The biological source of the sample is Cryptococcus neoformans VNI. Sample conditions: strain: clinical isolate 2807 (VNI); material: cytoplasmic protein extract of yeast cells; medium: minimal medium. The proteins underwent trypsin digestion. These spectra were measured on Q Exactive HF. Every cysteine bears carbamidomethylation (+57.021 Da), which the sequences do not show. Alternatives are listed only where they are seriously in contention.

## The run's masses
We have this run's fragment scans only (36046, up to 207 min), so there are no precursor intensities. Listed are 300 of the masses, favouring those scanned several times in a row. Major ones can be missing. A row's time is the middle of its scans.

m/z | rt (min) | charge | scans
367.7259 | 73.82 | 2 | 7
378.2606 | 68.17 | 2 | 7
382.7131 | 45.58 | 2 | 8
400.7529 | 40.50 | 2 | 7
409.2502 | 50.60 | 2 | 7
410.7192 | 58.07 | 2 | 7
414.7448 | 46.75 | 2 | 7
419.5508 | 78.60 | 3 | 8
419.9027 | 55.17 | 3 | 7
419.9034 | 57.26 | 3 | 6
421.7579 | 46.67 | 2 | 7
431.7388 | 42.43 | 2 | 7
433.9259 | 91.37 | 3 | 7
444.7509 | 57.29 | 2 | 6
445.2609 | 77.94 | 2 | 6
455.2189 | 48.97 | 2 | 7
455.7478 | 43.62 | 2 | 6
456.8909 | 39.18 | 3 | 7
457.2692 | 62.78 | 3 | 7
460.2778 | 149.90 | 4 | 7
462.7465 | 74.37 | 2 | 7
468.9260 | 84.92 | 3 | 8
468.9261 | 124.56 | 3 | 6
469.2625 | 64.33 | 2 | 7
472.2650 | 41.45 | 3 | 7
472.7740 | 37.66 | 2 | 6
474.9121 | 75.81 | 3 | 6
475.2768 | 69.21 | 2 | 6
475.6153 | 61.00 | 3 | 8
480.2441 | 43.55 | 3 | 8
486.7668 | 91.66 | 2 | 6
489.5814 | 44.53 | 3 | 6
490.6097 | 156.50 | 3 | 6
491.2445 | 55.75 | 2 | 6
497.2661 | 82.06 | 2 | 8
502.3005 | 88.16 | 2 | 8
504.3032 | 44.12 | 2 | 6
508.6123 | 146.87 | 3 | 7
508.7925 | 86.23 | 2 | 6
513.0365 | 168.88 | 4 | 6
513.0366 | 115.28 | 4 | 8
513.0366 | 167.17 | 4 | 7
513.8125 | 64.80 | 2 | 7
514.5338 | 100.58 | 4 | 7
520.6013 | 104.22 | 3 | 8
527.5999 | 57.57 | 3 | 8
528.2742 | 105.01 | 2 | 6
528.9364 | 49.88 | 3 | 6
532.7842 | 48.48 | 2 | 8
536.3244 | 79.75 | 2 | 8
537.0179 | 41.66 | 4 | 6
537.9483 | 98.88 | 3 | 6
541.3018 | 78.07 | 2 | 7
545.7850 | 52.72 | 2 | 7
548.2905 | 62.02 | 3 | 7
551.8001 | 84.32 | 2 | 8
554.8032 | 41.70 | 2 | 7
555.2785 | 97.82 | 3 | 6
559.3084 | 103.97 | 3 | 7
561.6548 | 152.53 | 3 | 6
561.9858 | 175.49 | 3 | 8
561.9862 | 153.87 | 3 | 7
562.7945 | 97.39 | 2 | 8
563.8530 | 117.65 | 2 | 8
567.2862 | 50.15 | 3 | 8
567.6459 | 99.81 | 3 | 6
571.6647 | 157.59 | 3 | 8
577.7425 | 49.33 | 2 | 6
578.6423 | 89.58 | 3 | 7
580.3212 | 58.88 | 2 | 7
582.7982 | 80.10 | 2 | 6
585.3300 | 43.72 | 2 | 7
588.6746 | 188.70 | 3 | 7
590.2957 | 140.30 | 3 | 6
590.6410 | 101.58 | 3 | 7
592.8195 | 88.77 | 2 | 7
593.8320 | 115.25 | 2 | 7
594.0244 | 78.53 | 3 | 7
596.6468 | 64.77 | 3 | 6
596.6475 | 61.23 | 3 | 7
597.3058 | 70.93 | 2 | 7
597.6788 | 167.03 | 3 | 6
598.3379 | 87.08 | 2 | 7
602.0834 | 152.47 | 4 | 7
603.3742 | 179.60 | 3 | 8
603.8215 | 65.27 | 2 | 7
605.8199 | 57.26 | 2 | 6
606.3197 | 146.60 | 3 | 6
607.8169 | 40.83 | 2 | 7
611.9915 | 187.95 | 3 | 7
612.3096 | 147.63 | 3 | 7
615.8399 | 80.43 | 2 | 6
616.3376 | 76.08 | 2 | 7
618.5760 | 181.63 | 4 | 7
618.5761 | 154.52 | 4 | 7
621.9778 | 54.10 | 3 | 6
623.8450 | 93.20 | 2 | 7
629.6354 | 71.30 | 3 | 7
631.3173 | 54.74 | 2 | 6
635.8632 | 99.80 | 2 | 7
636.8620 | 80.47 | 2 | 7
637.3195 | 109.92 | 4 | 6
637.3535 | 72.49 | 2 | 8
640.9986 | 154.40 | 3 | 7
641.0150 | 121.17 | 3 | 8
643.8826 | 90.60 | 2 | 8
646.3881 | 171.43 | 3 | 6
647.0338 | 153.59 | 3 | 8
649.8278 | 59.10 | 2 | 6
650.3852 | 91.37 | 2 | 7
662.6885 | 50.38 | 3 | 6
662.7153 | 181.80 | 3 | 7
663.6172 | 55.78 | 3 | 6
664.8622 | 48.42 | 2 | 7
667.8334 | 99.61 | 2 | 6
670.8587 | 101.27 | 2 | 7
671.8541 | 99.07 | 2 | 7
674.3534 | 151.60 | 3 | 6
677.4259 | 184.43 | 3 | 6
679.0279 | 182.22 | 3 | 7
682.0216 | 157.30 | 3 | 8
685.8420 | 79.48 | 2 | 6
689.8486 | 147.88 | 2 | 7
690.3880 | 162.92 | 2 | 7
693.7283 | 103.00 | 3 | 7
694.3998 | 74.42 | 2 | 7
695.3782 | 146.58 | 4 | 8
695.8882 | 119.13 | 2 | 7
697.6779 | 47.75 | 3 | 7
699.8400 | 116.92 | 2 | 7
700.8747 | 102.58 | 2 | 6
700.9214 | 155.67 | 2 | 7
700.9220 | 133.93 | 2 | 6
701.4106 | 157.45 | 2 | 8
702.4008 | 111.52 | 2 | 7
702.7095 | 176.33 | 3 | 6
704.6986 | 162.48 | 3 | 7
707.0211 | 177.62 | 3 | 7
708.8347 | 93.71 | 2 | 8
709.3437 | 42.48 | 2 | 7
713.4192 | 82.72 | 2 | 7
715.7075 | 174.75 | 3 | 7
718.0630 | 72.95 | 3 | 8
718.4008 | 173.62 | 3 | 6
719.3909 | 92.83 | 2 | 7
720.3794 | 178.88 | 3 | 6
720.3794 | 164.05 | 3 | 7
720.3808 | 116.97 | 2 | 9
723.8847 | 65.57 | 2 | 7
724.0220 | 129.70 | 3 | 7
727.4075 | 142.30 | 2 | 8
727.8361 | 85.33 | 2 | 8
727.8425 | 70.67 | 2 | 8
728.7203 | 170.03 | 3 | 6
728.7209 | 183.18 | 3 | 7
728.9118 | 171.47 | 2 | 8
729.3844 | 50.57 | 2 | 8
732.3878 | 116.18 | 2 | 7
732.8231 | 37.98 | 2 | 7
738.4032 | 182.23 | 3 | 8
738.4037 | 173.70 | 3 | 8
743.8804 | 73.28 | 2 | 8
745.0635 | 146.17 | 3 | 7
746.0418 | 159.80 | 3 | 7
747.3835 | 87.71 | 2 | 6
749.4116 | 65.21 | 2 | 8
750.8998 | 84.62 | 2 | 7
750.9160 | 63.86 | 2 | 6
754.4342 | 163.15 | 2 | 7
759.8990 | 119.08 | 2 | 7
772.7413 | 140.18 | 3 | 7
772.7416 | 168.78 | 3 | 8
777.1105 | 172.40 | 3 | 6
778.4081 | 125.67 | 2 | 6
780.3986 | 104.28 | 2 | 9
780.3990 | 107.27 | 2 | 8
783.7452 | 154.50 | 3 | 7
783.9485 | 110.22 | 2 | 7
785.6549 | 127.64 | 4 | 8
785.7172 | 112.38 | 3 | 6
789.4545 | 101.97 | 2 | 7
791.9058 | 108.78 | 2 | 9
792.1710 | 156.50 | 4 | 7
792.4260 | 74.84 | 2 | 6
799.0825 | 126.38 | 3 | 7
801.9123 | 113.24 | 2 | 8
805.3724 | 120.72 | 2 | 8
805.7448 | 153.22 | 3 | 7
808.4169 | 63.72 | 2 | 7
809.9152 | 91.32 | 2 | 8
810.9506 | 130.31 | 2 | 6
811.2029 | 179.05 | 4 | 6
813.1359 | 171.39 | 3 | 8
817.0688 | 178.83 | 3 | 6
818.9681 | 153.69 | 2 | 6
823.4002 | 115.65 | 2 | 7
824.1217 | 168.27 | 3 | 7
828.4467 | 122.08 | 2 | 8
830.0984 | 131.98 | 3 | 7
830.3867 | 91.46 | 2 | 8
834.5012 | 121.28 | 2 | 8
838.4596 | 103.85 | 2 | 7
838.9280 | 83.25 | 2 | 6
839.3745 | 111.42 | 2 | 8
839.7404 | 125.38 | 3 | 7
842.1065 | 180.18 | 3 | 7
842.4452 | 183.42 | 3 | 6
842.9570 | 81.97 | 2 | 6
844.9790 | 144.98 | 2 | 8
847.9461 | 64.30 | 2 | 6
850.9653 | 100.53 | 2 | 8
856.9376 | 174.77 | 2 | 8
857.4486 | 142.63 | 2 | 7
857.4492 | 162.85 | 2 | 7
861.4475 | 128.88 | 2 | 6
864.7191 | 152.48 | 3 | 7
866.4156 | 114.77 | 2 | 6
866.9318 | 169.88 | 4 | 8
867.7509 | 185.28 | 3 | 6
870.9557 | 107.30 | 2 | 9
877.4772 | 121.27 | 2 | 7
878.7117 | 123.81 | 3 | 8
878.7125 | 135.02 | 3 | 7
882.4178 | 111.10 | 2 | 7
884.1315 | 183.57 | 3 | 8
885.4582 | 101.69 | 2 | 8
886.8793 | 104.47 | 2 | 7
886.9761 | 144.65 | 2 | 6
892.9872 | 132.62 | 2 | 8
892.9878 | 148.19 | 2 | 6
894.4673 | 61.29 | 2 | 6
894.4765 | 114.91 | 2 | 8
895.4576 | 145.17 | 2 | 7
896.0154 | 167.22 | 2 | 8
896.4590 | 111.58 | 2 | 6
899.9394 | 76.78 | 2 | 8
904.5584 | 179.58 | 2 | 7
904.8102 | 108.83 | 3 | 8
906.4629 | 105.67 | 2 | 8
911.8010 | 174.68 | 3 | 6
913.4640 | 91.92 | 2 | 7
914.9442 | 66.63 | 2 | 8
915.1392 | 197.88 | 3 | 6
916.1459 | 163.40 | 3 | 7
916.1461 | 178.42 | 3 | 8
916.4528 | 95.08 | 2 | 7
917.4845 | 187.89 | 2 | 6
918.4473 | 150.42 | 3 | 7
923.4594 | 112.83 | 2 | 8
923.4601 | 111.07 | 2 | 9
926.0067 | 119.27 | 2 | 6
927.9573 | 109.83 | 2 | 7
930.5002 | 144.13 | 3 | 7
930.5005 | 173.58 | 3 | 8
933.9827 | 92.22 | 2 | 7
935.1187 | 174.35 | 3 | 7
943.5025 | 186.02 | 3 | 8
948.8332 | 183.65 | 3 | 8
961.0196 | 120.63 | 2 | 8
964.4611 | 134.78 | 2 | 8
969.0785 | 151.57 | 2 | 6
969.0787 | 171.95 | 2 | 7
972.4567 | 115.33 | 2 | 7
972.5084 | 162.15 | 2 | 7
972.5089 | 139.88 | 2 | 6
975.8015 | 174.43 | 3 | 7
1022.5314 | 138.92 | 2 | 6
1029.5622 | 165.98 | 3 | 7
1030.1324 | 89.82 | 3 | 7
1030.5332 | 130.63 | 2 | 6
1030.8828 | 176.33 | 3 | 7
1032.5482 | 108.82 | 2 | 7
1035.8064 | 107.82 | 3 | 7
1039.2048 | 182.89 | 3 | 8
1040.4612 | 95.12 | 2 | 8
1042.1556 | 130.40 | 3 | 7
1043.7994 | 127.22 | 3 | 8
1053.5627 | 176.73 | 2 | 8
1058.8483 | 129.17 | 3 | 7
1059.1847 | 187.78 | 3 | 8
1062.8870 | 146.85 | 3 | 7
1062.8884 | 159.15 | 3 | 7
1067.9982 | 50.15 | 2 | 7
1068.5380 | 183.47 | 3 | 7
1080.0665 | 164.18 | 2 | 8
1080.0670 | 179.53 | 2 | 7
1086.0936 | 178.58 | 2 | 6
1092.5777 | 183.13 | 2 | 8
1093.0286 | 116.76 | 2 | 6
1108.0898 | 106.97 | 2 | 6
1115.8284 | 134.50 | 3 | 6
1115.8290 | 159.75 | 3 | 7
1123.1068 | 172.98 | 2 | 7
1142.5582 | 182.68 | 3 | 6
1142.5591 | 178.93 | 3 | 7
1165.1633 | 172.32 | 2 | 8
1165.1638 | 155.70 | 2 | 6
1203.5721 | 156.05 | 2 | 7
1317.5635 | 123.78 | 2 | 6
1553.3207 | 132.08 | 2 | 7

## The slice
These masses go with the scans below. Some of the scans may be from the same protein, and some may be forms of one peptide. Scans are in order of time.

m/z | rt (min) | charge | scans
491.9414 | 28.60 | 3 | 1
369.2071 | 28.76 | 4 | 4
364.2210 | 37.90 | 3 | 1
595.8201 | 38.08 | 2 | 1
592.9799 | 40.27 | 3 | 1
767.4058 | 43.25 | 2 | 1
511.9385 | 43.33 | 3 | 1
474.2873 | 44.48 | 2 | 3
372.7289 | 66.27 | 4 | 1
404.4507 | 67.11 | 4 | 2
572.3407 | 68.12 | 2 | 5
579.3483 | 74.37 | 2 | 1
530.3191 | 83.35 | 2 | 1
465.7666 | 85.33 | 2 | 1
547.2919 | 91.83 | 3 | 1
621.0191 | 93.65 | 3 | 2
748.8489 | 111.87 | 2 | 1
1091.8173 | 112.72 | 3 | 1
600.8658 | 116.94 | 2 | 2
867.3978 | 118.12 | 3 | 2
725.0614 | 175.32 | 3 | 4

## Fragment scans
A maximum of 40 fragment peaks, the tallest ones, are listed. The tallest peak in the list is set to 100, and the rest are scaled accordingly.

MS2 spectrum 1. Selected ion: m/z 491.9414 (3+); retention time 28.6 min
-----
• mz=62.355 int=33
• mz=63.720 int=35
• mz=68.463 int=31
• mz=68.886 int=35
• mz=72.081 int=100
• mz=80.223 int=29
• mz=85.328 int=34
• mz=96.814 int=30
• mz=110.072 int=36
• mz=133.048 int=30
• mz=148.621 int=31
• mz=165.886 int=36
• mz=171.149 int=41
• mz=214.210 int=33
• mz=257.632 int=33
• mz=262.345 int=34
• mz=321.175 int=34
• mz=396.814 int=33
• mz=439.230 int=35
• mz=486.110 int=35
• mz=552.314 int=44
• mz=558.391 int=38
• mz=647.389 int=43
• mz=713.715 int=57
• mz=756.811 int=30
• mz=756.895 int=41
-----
Identified fragments:
  439.230 y3 +YTR
  552.314 y4 +I
  647.389 y5-H2O
  171.149 a2
  72.081 immonium V
  110.072 immonium H
Possible peptides:
* VVHHHAQLIYTR: low
Source protein: 40S ribosomal protein S25 (CNAG_02359, J9VUU8), if the peptide is right

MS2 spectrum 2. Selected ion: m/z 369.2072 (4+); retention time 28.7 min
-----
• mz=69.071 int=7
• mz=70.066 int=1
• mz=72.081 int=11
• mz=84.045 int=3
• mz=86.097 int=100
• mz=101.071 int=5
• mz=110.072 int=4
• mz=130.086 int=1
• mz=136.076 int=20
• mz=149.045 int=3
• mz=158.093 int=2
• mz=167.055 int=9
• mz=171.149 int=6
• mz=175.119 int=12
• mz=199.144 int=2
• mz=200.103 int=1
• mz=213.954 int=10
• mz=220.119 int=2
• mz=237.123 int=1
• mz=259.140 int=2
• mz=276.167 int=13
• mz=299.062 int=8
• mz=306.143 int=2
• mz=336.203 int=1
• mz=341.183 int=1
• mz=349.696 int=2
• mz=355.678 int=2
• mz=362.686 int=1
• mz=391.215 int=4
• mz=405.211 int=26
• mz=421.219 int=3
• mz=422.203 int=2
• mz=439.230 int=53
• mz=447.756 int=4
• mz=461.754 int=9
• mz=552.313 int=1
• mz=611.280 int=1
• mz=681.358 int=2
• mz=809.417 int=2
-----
Identified fragments:
  175.119 y1 +R
  276.167 y2 +T
  439.230 y3 +Y
  220.119 y3 2+
  552.313 y4 +I
  199.144 b2 +VV
  336.203 b3 +H
  681.358 b6 +HHA
  341.183 b6 2+
  809.417 b7 +Q
  405.211 b7 2+
  461.754 b8 2+ +L
  158.093 y1-NH3
  259.140 y2-NH3
  421.219 y3-H2O
  422.203 y3-NH3
  171.149 a2
  200.103 int(AQ)
  72.081 immonium V
  84.045 immonium Q-NH3
  86.097 immonium L/I
  101.071 immonium Q
  110.072 immonium H
  136.076 immonium Y
Possible peptides:
* VVHHHAQLIYTR: very high
Source protein: 40S ribosomal protein S25 (CNAG_02359, J9VUU8)

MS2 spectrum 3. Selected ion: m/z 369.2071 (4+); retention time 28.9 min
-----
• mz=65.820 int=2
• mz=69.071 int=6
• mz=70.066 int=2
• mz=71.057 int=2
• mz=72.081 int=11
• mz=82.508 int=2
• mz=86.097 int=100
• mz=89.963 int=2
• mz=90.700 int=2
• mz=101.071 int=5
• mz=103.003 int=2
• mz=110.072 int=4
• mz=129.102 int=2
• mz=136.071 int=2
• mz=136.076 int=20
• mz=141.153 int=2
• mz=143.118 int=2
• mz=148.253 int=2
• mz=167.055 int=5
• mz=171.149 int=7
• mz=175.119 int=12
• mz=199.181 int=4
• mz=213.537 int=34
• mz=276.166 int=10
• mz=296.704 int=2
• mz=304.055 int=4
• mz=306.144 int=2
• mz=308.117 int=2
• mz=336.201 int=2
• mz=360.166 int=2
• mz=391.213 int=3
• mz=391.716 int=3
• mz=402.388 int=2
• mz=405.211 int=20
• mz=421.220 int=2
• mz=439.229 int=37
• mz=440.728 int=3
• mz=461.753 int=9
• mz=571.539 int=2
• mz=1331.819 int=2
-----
The same precursor as scan 2 and at about the same time. Shared peaks include that scan's b3, b7 2+, b8 2+, y1, y2 and y3.
Identified fragments:
  175.119 y1 +R
  276.166 y2 +T
  439.229 y3 +Y
  336.201 b3 +VVH
  405.211 b7 2+
  461.753 b8 2+ +L
  421.220 y3-H2O
  171.149 a2
  72.081 immonium V
  86.097 immonium L/I
  101.071 immonium Q
  110.072 immonium H
  136.076 immonium Y
Possible peptides:
* VVHHHAQLIYTR: very high
Source protein: 40S ribosomal protein S25 (CNAG_02359, J9VUU8)

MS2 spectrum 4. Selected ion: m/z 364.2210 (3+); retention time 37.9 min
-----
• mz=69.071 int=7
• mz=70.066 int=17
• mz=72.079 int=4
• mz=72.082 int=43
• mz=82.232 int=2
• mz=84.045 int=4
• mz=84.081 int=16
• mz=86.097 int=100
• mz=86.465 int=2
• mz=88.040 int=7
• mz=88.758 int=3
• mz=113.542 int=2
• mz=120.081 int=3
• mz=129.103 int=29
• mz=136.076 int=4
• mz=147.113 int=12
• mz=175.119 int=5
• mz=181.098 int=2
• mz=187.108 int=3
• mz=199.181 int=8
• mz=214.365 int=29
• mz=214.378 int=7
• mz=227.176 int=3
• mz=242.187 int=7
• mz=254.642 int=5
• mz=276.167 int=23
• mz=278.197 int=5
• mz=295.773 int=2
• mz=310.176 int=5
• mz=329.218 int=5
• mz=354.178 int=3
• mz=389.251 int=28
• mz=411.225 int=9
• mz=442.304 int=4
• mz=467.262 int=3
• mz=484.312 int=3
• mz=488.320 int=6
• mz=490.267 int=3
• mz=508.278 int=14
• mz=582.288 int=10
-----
Identified fragments:
  147.113 y1 +K
  310.176 y2 +Y
  411.225 y3 +T
  508.278 y4 +P
  254.642 y4 2+
  227.176 b2 +IL
  484.312 b4 +KE
  129.103 y1-H2O
  490.267 y4-H2O
  199.181 a2
  242.187 int(LK)
  70.066 immonium P
  72.082 immonium V
  84.045 immonium E-H2O
  84.081 immonium K-NH3
  86.097 immonium L/I
  136.076 immonium Y
Possible peptides:
* ILKEVPTYK: very high
Source protein: 40S ribosomal protein S25 (CNAG_02359, J9VUU8)

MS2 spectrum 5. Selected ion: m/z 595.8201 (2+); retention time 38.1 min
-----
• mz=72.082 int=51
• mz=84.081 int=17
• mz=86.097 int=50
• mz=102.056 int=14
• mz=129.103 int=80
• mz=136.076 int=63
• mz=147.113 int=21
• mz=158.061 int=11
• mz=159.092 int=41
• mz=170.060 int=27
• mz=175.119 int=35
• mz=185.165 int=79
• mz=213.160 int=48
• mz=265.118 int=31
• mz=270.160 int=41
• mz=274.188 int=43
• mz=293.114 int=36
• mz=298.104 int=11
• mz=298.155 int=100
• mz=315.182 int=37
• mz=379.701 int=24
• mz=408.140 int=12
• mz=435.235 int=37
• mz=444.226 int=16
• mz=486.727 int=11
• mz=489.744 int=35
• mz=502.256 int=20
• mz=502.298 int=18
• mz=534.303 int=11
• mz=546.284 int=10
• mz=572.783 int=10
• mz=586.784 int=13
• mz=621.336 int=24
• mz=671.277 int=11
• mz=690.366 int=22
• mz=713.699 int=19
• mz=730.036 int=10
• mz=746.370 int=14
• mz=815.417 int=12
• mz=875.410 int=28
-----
Identified fragments:
  175.119 y1 +R
  435.235 y3 +PY
  534.303 y4 +V
  621.336 y5 +S
  379.701 y6 2+ +H
  815.417 y7 +G
  489.744 y8 2+ +Y
  546.284 y9 2+ +I
  213.160 b2 +VI
  185.165 a2
  72.082 immonium V
  86.097 immonium L/I
  136.076 immonium Y
Possible peptides:
* VIYGHSVPYR: very high
Source protein: Alpha 1,2-mannosyltransferase (CNAG_03832, J9VGQ8)

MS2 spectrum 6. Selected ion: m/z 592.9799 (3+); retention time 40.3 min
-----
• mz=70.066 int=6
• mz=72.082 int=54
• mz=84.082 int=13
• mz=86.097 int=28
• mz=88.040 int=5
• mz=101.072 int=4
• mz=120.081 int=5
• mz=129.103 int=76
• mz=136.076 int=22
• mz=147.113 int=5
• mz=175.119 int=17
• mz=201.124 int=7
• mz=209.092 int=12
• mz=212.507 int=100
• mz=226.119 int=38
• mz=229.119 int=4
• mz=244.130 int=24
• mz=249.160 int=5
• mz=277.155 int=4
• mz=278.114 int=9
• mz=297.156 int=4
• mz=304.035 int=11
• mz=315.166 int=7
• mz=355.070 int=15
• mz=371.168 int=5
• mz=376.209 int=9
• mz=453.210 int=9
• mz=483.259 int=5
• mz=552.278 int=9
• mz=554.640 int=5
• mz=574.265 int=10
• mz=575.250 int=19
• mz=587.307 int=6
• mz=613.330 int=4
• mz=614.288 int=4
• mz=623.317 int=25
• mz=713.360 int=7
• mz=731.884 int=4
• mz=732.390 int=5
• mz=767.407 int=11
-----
Identified fragments:
  175.119 y1 +R
  453.210 y3 +YD
  552.278 y4 +V
  623.317 y5 +A
  376.209 y6 2+ +K
  483.259 y8 2+ +VD
  731.884 y13 2+
  767.407 y14 2+ +A
  554.640 y15 3+ +K
  244.130 b2 +DK
  315.166 b3 +A
  614.288 b6 +NNA
  713.360 b7 +V
  613.330 b12 2+
  226.119 b2-H2O
  297.156 b3-H2O
  88.040 a1
  587.307 p-NH3 3+
  371.168 int(ANNA)
  72.082 immonium V
  84.082 immonium K-NH3
  136.076 immonium Y
  732.390 y13 2+ 13C
Possible peptides:
* DKANNAVVVDKAVYDR: very high
Source protein: 40S ribosomal protein S25 (CNAG_02359, J9VUU8)

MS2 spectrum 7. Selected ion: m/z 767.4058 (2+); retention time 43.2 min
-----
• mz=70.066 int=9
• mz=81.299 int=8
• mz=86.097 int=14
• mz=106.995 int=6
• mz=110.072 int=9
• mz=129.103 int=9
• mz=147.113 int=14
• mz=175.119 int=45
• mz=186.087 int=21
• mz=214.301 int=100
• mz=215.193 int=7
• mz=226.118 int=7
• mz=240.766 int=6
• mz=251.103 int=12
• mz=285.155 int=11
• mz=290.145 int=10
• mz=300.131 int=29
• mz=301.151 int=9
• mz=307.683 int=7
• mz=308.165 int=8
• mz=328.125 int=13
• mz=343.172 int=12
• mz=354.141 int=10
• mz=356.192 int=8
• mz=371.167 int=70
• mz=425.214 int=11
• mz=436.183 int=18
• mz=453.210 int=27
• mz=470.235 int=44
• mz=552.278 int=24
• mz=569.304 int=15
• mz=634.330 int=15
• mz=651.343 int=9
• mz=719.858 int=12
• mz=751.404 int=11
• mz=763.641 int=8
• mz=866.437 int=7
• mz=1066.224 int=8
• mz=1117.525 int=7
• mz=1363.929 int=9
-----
Relative to scan 6, this peptide measures about 243.12 Da lighter. Shared peaks include scan 6's y1, y3 and y4. Shifted by that mass: that scan's b6 to 371.167 (b4 here), b7 to 470.235 (b5 here).
Identified fragments:
  175.119 y1 +R
  290.145 y2 +D
  453.210 y3 +Y
  552.278 y4 +V
  751.404 y6 +KA
  866.437 y7 +D
  186.087 b2 +AN
  300.131 b3 +N
  371.167 b4 +A
  470.235 b5 +V
  569.304 b6 +V
  436.183 y3-NH3
  354.141 b4-NH3
  651.343 b7-NH3
  343.172 a4
  285.155 int(NAV)
Possible peptides:
* ANNAVVVDKAVYDR: very high
Source protein: 40S ribosomal protein S25 (CNAG_02359, J9VUU8)

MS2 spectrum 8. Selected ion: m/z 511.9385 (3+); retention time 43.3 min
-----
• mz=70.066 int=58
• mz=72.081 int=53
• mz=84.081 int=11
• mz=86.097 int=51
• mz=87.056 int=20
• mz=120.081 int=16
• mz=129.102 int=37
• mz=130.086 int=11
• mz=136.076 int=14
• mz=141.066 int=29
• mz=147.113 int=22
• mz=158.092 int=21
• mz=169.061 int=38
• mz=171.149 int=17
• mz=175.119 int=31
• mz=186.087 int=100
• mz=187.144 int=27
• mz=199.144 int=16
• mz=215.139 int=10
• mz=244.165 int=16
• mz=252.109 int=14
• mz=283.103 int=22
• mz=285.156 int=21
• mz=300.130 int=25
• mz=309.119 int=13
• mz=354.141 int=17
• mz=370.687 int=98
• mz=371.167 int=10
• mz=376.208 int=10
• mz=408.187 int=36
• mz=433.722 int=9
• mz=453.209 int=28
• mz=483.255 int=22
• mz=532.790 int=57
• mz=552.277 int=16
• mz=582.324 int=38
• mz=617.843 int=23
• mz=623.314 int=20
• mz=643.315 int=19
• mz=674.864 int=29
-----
Same neutral mass as scan 7, in a different charge state and at about the same time. Shared peaks include scan 7's b2, b3, b4, y1, y3 and y4.
Identified fragments:
  175.119 y1 +R
  453.209 y3 +YD
  552.277 y4 +V
  623.314 y5 +A
  376.208 y6 2+ +K
  433.722 y7 2+ +D
  483.255 y8 2+ +V
  532.790 y9 2+ +V
  582.324 y10 2+ +V
  617.843 y11 2+ +A
  674.864 y12 2+ +N
  186.087 b2 +AN
  300.130 b3 +N
  371.167 b4 +A
  169.061 b2-NH3
  283.103 b3-NH3
  354.141 b4-NH3
  158.092 a2
  171.149 int(VV-CO)
  199.144 int(VV)
  285.156 int(NAV)
  72.081 immonium V
  84.081 immonium K-NH3
  87.056 immonium N
  136.076 immonium Y
Possible peptides:
* ANNAVVVDKAVYDR: very high
Source protein: 40S ribosomal protein S25 (CNAG_02359, J9VUU8)

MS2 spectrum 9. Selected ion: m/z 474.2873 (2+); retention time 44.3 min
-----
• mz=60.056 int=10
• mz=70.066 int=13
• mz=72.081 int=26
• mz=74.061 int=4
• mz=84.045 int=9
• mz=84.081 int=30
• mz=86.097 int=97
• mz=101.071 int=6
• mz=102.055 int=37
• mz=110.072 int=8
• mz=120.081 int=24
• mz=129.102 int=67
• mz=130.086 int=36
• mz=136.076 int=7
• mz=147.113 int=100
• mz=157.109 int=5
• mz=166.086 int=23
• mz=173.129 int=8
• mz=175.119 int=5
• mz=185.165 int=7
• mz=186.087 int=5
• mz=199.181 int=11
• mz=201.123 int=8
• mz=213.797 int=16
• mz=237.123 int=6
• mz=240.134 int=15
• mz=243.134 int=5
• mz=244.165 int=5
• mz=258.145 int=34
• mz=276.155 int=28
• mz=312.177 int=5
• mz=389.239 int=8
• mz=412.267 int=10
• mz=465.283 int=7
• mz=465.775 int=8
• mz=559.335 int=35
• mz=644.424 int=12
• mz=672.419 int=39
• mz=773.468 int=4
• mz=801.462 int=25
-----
Identified fragments:
  147.113 y1 +K
  276.155 y2 +E
  389.239 y3 +L
  412.267 b4
  559.335 b5 +F
  672.419 b6 +L
  801.462 b7 +E
  129.102 y1-H2O
  130.086 y1-NH3
  258.145 y2-H2O
  644.424 a6
  773.468 a7
  465.283 p-H2O 2+
  465.775 p-NH3 2+
  243.134 int(LE)
  84.045 immonium E-H2O
  84.081 immonium K-NH3
  86.097 immonium L/I
  102.055 immonium E
  120.081 immonium F
Possible peptides:
* RAIAFLEK: very high
Source protein: 40S ribosomal protein S25 (CNAG_02359, J9VUU8)

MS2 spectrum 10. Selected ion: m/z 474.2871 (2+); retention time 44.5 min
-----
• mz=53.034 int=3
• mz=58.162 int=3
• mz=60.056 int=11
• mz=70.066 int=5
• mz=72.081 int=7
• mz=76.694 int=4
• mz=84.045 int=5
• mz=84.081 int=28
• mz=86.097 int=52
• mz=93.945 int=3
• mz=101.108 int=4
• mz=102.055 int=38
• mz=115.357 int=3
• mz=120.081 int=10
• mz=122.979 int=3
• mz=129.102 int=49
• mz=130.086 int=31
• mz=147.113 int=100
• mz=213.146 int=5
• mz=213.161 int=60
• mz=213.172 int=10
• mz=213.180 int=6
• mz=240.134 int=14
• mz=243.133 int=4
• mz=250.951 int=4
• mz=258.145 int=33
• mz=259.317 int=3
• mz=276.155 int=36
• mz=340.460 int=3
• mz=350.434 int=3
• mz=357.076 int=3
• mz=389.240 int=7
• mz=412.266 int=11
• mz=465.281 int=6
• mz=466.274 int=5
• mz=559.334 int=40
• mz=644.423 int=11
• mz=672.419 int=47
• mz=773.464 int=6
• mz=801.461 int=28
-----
Same precursor as scan 9 and at about the same time. Recurring here: scan 9's b4, b5, b6, b7, y1, y2 and y3.
Identified fragments:
  147.113 y1 +K
  276.155 y2 +E
  389.240 y3 +L
  412.266 b4
  559.334 b5 +F
  672.419 b6 +L
  801.461 b7 +E
  129.102 y1-H2O
  130.086 y1-NH3
  258.145 y2-H2O
  644.423 a6
  773.464 a7
  465.281 p-H2O 2+
  243.133 int(LE)
  84.045 immonium E-H2O
  84.081 immonium K-NH3
  86.097 immonium L/I
  101.108 immonium K
  102.055 immonium E
  120.081 immonium F
Possible peptides:
* RAIAFLEK: very high
Source protein: 40S ribosomal protein S25 (CNAG_02359, J9VUU8)

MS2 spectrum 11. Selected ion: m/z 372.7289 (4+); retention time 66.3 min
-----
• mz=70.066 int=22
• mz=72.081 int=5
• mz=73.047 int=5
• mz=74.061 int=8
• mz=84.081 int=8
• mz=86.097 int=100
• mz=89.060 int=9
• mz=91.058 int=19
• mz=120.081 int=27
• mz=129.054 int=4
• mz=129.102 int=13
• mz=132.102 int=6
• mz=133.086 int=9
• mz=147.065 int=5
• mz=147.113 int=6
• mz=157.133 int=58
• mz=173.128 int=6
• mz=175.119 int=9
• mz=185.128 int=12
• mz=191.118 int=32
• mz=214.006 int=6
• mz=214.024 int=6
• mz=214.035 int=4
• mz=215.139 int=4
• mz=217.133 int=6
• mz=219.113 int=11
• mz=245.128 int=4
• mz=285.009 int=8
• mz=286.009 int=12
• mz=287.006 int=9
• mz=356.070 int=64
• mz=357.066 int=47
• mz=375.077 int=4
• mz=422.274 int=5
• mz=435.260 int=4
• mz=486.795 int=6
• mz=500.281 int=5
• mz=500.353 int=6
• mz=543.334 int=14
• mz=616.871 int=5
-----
Identified fragments:
  175.119 y1 +R
  422.274 y7 2+
  486.795 y8 2+ +E
  543.334 y9 2+ +L
  616.871 y10 2+ +F
  435.260 y11 3+ +A
  185.128 b2 +AI
  157.133 a2
  191.118 int(AF-CO)
  219.113 int(AF)
  84.081 immonium K-NH3
  86.097 immonium L/I
  120.081 immonium F
Possible peptides:
* AIAFLEKEGLIKR: very high
Source protein: 40S ribosomal protein S25 (CNAG_02359, J9VUU8)

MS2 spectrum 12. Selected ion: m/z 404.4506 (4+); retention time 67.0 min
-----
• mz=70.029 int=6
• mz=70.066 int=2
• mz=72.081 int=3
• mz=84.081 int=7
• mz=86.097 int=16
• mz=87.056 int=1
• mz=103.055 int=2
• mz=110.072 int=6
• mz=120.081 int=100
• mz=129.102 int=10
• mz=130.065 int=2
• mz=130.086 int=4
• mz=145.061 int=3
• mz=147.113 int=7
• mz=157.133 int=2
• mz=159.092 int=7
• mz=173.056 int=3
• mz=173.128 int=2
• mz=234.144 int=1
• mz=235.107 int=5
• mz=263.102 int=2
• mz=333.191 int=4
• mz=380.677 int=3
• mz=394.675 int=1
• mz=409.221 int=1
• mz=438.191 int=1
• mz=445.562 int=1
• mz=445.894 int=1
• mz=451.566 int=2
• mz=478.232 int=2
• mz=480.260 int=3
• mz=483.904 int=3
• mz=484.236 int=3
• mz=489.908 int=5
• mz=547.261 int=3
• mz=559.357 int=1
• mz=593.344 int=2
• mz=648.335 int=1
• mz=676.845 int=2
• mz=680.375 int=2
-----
Identified fragments: nothing assigned
Possible peptides: none found

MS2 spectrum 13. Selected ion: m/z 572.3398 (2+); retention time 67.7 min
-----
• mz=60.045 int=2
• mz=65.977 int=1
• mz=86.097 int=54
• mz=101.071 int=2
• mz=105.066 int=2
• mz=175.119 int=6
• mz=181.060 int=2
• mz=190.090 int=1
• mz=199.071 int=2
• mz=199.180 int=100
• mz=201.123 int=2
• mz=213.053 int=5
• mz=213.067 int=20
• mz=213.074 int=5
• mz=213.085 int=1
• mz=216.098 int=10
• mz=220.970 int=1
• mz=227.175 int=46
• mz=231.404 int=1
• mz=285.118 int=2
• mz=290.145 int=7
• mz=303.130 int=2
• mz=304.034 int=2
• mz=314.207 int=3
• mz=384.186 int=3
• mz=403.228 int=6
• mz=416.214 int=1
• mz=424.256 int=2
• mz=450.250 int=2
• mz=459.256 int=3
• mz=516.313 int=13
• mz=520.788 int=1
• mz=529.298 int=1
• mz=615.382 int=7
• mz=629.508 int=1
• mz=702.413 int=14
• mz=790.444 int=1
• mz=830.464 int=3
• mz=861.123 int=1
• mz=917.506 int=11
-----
Identified fragments:
  175.119 y1 +R
  290.145 y2 +D
  403.228 y3 +I
  516.313 y4 +L
  615.382 y5 +V
  702.413 y6 +S
  830.464 y7 +Q
  917.506 y8 +S
  459.256 y8 2+
  227.175 b2 +LI
  314.207 b3 +S
  529.298 b5 +QS
  450.250 y8-H2O 2+
  424.256 b4-H2O
  199.180 a2
  201.123 int(IS)
  216.098 int(SQ)
  285.118 int(SQS-H2O)
  303.130 int(SQS)
  416.214 int(ISQS)
  60.045 immonium S
  86.097 immonium L/I
  101.071 immonium Q
Possible peptides:
* LISQSVLIDR: very high
Source protein: 40S ribosomal protein S25 (CNAG_02359, J9VUU8)

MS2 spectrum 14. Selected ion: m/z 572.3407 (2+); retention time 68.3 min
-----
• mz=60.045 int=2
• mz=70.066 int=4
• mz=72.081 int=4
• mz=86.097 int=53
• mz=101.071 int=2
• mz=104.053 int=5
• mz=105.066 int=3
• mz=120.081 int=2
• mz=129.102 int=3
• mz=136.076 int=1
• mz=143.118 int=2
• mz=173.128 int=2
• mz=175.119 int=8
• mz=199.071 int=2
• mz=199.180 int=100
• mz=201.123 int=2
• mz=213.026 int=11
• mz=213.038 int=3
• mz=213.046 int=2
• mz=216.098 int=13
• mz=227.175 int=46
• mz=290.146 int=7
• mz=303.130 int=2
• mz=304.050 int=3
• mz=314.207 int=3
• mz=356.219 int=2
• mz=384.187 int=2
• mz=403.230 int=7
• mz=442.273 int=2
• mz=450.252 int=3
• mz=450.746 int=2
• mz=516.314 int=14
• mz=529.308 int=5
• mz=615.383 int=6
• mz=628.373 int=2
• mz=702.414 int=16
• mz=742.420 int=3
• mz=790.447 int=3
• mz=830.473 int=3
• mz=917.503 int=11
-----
Same precursor as scan 13. The peaks in common include scan 13's y1, y2, y3, y4, y5, y6, y7 and y8.
Identified fragments:
  175.119 y1 +R
  290.146 y2 +D
  403.230 y3 +I
  516.314 y4 +L
  615.383 y5 +V
  702.414 y6 +S
  830.473 y7 +Q
  917.503 y8 +S
  227.175 b2 +LI
  314.207 b3 +S
  628.373 b6 +QSV
  450.252 y8-H2O 2+
  450.746 y8-NH3 2+
  199.180 a2
  173.128 int(IS-CO)
  201.123 int(IS)
  216.098 int(SQ)
  303.130 int(SQS)
  60.045 immonium S
  72.081 immonium V
  86.097 immonium L/I
  101.071 immonium Q
Possible peptides:
* LISQSVLIDR: very high
Source protein: 40S ribosomal protein S25 (CNAG_02359, J9VUU8)

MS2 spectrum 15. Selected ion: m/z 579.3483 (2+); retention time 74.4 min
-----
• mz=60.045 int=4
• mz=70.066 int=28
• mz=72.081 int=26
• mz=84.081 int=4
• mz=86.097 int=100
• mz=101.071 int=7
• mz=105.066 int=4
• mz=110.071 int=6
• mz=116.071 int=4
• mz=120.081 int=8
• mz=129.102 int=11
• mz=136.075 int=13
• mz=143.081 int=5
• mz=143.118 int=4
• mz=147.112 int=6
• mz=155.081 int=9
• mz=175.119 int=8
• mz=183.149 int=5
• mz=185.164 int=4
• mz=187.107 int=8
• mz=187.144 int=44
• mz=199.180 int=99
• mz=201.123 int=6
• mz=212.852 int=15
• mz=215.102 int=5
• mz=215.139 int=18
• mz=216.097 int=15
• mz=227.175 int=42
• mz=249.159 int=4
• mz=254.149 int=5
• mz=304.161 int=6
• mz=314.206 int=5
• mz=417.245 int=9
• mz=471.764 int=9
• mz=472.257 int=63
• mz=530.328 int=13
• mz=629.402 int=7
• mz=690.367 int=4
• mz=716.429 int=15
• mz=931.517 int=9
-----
Identified fragments: nothing assigned
Possible peptides: none found

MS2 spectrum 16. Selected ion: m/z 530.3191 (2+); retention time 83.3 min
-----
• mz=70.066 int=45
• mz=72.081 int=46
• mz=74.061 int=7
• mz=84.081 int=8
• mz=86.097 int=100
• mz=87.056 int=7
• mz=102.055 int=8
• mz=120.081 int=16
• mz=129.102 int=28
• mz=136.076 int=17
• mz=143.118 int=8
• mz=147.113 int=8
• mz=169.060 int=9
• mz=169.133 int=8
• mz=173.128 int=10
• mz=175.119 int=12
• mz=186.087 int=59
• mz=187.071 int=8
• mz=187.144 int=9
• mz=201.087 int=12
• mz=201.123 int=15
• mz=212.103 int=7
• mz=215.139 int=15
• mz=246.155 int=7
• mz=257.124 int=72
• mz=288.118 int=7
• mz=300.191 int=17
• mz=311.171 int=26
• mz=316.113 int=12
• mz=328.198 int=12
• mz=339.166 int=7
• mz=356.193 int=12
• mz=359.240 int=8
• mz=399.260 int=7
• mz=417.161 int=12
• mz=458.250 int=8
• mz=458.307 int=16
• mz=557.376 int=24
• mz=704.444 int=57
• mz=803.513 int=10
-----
Identified fragments:
  175.119 y1 +R
  246.155 y2 +A
  359.240 y3 +L
  458.307 y4 +V
  557.376 y5 +V
  704.444 y6 +F
  803.513 y7 +V
  186.087 b2 +AN
  257.124 b3 +A
  356.193 b4 +V
  169.060 b2-NH3
  339.166 b4-NH3
  328.198 a4
  72.081 immonium V
  86.097 immonium L/I
  87.056 immonium N
  120.081 immonium F
Possible peptides:
* ANAVFVVLAR: very high
Source protein: Alpha 1,2-mannosyltransferase (CNAG_03832, J9VGQ8)

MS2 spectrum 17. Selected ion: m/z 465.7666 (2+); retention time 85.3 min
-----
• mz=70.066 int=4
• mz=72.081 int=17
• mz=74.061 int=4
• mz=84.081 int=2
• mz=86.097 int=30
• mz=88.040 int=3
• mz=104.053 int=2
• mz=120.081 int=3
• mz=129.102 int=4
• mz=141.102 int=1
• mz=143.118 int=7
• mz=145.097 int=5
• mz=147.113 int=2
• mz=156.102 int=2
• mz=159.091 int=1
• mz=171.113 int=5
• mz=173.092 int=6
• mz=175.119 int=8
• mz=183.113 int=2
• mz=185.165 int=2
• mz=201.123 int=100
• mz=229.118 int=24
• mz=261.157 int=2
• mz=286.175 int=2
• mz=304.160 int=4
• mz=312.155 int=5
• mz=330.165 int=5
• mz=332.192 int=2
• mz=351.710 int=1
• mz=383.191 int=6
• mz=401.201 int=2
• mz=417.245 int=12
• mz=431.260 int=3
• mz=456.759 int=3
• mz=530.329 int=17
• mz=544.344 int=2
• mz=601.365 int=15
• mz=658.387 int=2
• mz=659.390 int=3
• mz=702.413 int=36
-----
Identified fragments:
  175.119 y1 +R
  304.160 y2 +E
  417.245 y3 +I
  530.329 y4 +L
  601.365 y5 +A
  702.413 y6 +T
  351.710 y6 2+
  229.118 b2 +DI
  330.165 b3 +T
  401.201 b4 +A
  312.155 b3-H2O
  383.191 b4-H2O
  88.040 a1
  201.123 a2
  456.759 p-H2O 2+
  145.097 int(TA-CO)
  173.092 int(TA)
  286.175 int(ITA)
  74.061 immonium T
  86.097 immonium L/I
Possible peptides:
* DITALIER: very high
Source protein: Chitin synthase 3 (CHS3, J9VXM5)

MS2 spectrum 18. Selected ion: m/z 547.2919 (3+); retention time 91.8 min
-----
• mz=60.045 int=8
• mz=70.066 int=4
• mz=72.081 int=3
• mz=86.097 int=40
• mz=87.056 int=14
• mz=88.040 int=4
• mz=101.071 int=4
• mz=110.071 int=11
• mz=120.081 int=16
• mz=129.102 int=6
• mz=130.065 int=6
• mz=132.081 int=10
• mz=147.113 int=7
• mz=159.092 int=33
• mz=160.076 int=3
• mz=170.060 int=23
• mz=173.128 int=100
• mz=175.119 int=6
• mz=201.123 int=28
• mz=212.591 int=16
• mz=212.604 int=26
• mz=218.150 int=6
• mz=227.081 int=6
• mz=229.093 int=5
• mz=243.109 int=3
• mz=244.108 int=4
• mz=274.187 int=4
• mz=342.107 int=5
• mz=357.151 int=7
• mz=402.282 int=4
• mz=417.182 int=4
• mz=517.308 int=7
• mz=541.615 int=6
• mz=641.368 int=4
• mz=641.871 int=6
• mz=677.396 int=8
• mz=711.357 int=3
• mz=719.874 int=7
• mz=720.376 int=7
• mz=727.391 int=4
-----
Identified fragments:
  147.113 y1 +K
  218.150 y2 +A
  677.396 y7
  641.368 y13 2+
  727.391 y15 2+ +GD
  244.108 b2 +WG
  129.102 y1-H2O
  201.123 y2-NH3
  541.615 p-NH3 3+
  60.045 immonium S
  70.066 immonium P
  72.081 immonium V
  86.097 immonium L/I
  88.040 immonium D
  110.071 immonium H
  120.081 immonium F
  159.092 immonium W
  641.871 y13 2+ 13C
Possible peptides:
* WGDAPVHSIGAALFAK: high
Source protein: Alpha 1,2-mannosyltransferase (CNAG_03832, J9VGQ8)

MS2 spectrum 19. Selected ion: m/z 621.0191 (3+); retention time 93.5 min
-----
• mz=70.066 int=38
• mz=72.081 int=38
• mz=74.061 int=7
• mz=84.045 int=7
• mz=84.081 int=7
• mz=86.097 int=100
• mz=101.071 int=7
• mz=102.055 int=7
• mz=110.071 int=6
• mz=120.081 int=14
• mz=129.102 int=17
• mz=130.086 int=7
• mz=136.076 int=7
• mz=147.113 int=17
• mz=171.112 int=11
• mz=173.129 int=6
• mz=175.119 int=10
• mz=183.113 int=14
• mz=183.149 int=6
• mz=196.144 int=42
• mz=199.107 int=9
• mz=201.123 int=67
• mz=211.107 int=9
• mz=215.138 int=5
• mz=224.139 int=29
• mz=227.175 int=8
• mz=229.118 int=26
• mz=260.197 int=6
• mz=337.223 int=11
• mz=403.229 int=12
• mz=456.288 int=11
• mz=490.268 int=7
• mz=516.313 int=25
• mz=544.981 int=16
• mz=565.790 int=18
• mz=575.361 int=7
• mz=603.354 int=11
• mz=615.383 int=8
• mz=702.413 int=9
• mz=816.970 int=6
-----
Against scan 14, the neutral mass is about 717.37 Da heavier. The peaks in common include that scan's y1, y3, y4, y5 and y6.
Identified fragments:
  175.119 y1 +R
  403.229 y3 +ID
  516.313 y4 +L
  615.383 y5 +V
  702.413 y6 +S
  816.970 y14 2+
  544.981 y14 3+
  229.118 b2 +EV
  211.107 b2-H2O
  102.055 a1
  201.123 a2
  171.112 int(PT-CO)
  199.107 int(PT)
  227.175 int(LI)
  490.268 int(PTYK)
  603.354 int(PTYKL)
  70.066 immonium P
  72.081 immonium V
  74.061 immonium T
  84.045 immonium E-H2O
  84.081 immonium K-NH3
  86.097 immonium L/I
  101.071 immonium Q
  136.076 immonium Y
Possible peptides:
* EVPTYKLISQSVLIDR: high
Source protein: 40S ribosomal protein S25 (CNAG_02359, J9VUU8)

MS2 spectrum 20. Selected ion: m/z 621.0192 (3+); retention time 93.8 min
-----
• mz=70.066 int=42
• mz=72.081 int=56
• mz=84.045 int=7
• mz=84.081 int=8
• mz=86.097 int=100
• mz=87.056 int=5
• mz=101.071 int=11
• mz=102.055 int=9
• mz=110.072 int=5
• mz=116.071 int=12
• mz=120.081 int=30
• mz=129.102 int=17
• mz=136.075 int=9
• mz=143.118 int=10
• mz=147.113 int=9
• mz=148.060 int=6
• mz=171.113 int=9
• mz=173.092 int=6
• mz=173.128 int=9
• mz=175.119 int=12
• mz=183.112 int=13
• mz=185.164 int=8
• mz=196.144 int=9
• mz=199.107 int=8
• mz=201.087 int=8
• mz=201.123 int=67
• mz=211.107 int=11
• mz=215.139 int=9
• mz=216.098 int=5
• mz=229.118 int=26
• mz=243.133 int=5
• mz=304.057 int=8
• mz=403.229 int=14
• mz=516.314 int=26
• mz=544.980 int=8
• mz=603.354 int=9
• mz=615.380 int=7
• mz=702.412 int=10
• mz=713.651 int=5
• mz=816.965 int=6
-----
The same precursor as scan 19 and at about the same time. The peaks in common include scan 19's b2, y1, y3, y4, y5, y6, y14 2+ and y14 3+.
Identified fragments:
  175.119 y1 +R
  403.229 y3 +ID
  516.314 y4 +L
  615.380 y5 +V
  702.412 y6 +S
  816.965 y14 2+
  544.980 y14 3+
  229.118 b2 +EV
  211.107 b2-H2O
  102.055 a1
  201.123 a2
  171.113 int(PT-CO)
  199.107 int(PT)
  216.098 int(SQ)
  70.066 immonium P
  72.081 immonium V
  84.045 immonium E-H2O
  84.081 immonium K-NH3
  86.097 immonium L/I
  101.071 immonium Q
  136.075 immonium Y
Possible peptides:
* EVPTYKLISQSVLIDR: high
Source protein: 40S ribosomal protein S25 (CNAG_02359, J9VUU8)

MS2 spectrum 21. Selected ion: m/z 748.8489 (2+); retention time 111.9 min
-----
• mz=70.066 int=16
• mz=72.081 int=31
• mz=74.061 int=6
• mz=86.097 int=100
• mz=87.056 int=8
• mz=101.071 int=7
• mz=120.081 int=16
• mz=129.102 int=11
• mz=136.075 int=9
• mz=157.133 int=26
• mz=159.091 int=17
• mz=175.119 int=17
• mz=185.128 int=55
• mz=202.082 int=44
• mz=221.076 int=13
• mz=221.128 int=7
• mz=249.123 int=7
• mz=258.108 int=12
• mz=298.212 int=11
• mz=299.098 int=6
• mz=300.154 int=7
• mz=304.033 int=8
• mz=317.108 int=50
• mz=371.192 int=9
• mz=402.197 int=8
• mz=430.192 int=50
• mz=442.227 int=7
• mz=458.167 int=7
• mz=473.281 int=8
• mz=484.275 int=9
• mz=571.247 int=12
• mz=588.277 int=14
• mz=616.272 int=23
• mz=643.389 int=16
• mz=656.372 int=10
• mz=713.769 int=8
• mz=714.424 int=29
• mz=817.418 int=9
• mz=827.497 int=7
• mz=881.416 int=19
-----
Identified fragments:
  175.119 y1 +R
  881.416 y7
  202.082 b2 +NS
  317.108 b3 +D
  430.192 b4 +L
  616.272 b5 +W
  817.418 y7-CH4SO
  299.098 b3-H2O
  87.056 a1
  402.197 a4
  588.277 a5
  70.066 immonium P
  86.097 immonium L/I
  120.081 immonium F
  159.091 immonium W
Possible peptides:
* NSDLWPFLDSM(ox)R: high
Source protein: Alpha 1,2-mannosyltransferase (CNAG_03832, J9VGQ8)

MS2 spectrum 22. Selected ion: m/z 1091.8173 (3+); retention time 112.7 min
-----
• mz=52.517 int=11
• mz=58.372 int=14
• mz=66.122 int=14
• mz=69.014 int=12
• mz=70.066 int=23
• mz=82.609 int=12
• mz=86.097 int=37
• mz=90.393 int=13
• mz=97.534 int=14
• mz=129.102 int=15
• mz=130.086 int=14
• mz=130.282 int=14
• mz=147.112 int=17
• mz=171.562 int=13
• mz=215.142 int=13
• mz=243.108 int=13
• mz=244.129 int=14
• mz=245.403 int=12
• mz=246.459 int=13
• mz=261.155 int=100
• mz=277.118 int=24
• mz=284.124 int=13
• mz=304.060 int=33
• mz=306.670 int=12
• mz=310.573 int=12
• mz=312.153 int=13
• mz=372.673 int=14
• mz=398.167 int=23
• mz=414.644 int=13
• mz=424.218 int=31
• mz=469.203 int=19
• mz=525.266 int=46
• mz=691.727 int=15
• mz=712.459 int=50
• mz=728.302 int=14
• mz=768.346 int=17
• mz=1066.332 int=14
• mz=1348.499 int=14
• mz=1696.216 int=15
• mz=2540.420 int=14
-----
Identified fragments:
  147.112 y1 +K
  261.155 y2 +N
  424.218 y3 +Y
  525.266 y4 +T
  768.346 y7 +GGE
  277.118 b2 +EF
  129.102 y1-H2O
  130.086 y1-NH3
  244.129 y2-NH3
  243.108 int(GNA)
  284.124 int(PEG)
  398.167 int(PEGN)
  469.203 int(PEGNA)
  70.066 immonium P
  86.097 immonium L/I
Possible peptides:
* EFIGEHPDYLPEGNAMQFLSDDGGETYNK: low
Source protein: Alpha 1,2-mannosyltransferase (CNAG_03832, J9VGQ8), if the peptide is right

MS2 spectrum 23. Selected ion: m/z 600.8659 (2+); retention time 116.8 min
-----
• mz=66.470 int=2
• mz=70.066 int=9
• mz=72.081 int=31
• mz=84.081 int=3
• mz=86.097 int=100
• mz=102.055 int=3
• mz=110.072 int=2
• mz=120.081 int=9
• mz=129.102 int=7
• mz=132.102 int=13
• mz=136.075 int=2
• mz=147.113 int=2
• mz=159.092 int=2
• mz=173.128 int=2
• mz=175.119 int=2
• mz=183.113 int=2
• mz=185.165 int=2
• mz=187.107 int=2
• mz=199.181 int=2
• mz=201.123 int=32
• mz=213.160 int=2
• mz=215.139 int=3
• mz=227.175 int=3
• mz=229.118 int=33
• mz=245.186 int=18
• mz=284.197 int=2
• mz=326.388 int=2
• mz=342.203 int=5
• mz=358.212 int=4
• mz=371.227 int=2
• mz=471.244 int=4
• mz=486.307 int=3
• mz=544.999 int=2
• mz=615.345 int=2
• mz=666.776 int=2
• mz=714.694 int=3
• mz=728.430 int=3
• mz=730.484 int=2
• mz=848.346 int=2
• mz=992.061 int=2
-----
Identified fragments: nothing assigned
Possible peptides: no confident match

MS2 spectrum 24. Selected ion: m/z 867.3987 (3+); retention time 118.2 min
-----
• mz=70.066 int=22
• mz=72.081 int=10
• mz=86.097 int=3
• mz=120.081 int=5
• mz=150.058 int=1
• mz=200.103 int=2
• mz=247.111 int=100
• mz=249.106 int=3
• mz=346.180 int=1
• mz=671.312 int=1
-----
Identified fragments: nothing assigned
Possible peptides: no peptide assigned

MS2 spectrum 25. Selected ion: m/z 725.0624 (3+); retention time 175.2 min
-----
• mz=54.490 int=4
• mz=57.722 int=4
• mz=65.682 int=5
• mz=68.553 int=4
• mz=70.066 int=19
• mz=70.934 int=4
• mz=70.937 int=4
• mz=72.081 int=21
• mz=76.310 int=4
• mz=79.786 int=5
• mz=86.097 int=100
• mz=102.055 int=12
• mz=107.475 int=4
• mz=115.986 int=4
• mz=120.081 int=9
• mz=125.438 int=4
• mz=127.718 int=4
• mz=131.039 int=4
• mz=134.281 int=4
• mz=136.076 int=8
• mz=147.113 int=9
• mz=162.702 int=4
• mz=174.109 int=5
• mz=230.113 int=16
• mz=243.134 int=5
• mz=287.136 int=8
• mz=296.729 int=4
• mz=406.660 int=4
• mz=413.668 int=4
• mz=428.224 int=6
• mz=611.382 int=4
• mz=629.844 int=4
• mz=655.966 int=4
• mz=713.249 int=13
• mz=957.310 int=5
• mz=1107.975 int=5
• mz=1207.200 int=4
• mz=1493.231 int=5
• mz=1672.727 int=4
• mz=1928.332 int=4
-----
Identified fragments: nothing assigned
Possible peptides: unassigned

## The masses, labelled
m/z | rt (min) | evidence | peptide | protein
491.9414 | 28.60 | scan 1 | VVHHHAQLIYTR (uncertain) | 40S ribosomal protein S25 (J9VUU8), if the peptide is right
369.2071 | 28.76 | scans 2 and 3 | VVHHHAQLIYTR | 40S ribosomal protein S25 (J9VUU8)
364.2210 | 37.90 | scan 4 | ILKEVPTYK | 40S ribosomal protein S25 (J9VUU8)
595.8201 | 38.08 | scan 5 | VIYGHSVPYR | Alpha 1,2-mannosyltransferase (J9VGQ8)
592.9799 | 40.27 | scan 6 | DKANNAVVVDKAVYDR | 40S ribosomal protein S25 (J9VUU8)
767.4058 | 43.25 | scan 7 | ANNAVVVDKAVYDR | 40S ribosomal protein S25 (J9VUU8)
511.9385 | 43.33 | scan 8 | ANNAVVVDKAVYDR | 40S ribosomal protein S25 (J9VUU8)
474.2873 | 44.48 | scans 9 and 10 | RAIAFLEK | 40S ribosomal protein S25 (J9VUU8)
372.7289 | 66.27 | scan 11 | AIAFLEKEGLIKR | 40S ribosomal protein S25 (J9VUU8)
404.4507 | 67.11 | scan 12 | no label | -
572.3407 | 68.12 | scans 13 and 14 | LISQSVLIDR | 40S ribosomal protein S25 (J9VUU8)
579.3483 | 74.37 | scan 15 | no label | -
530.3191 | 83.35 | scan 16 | ANAVFVVLAR | Alpha 1,2-mannosyltransferase (J9VGQ8)
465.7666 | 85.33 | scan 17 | DITALIER | CHS3
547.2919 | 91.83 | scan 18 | WGDAPVHSIGAALFAK | Alpha 1,2-mannosyltransferase (J9VGQ8)
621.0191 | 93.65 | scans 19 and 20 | EVPTYKLISQSVLIDR | 40S ribosomal protein S25 (J9VUU8)
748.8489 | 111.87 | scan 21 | NSDLWPFLDSM(ox)R | Alpha 1,2-mannosyltransferase (J9VGQ8)
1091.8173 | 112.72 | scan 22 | EFIGEHPDYLPEGNAMQFLSDDGGETYNK (uncertain) | Alpha 1,2-mannosyltransferase (J9VGQ8), if the peptide is right
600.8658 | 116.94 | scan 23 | no label | -
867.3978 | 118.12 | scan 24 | no label | -
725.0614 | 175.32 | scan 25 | no label | -

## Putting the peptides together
- Scans 2, 3, 4, 6, 7, 8, 9, 10, 11, 13, 14, 19 and 20: 8 peptides of 40S ribosomal protein S25 (CNAG_02359, J9VUU8). These scans cover residues 34-68 and 78-103 of its 107 residues. Scan 1 may belong here too.
- Scans 5, 16, 18 and 21: 4 peptides of Alpha 1,2-mannosyltransferase (CNAG_03832, J9VGQ8). These scans cover residues 76-97, 168-177 and 315-330 of its 384 residues. Scan 22 may belong here too.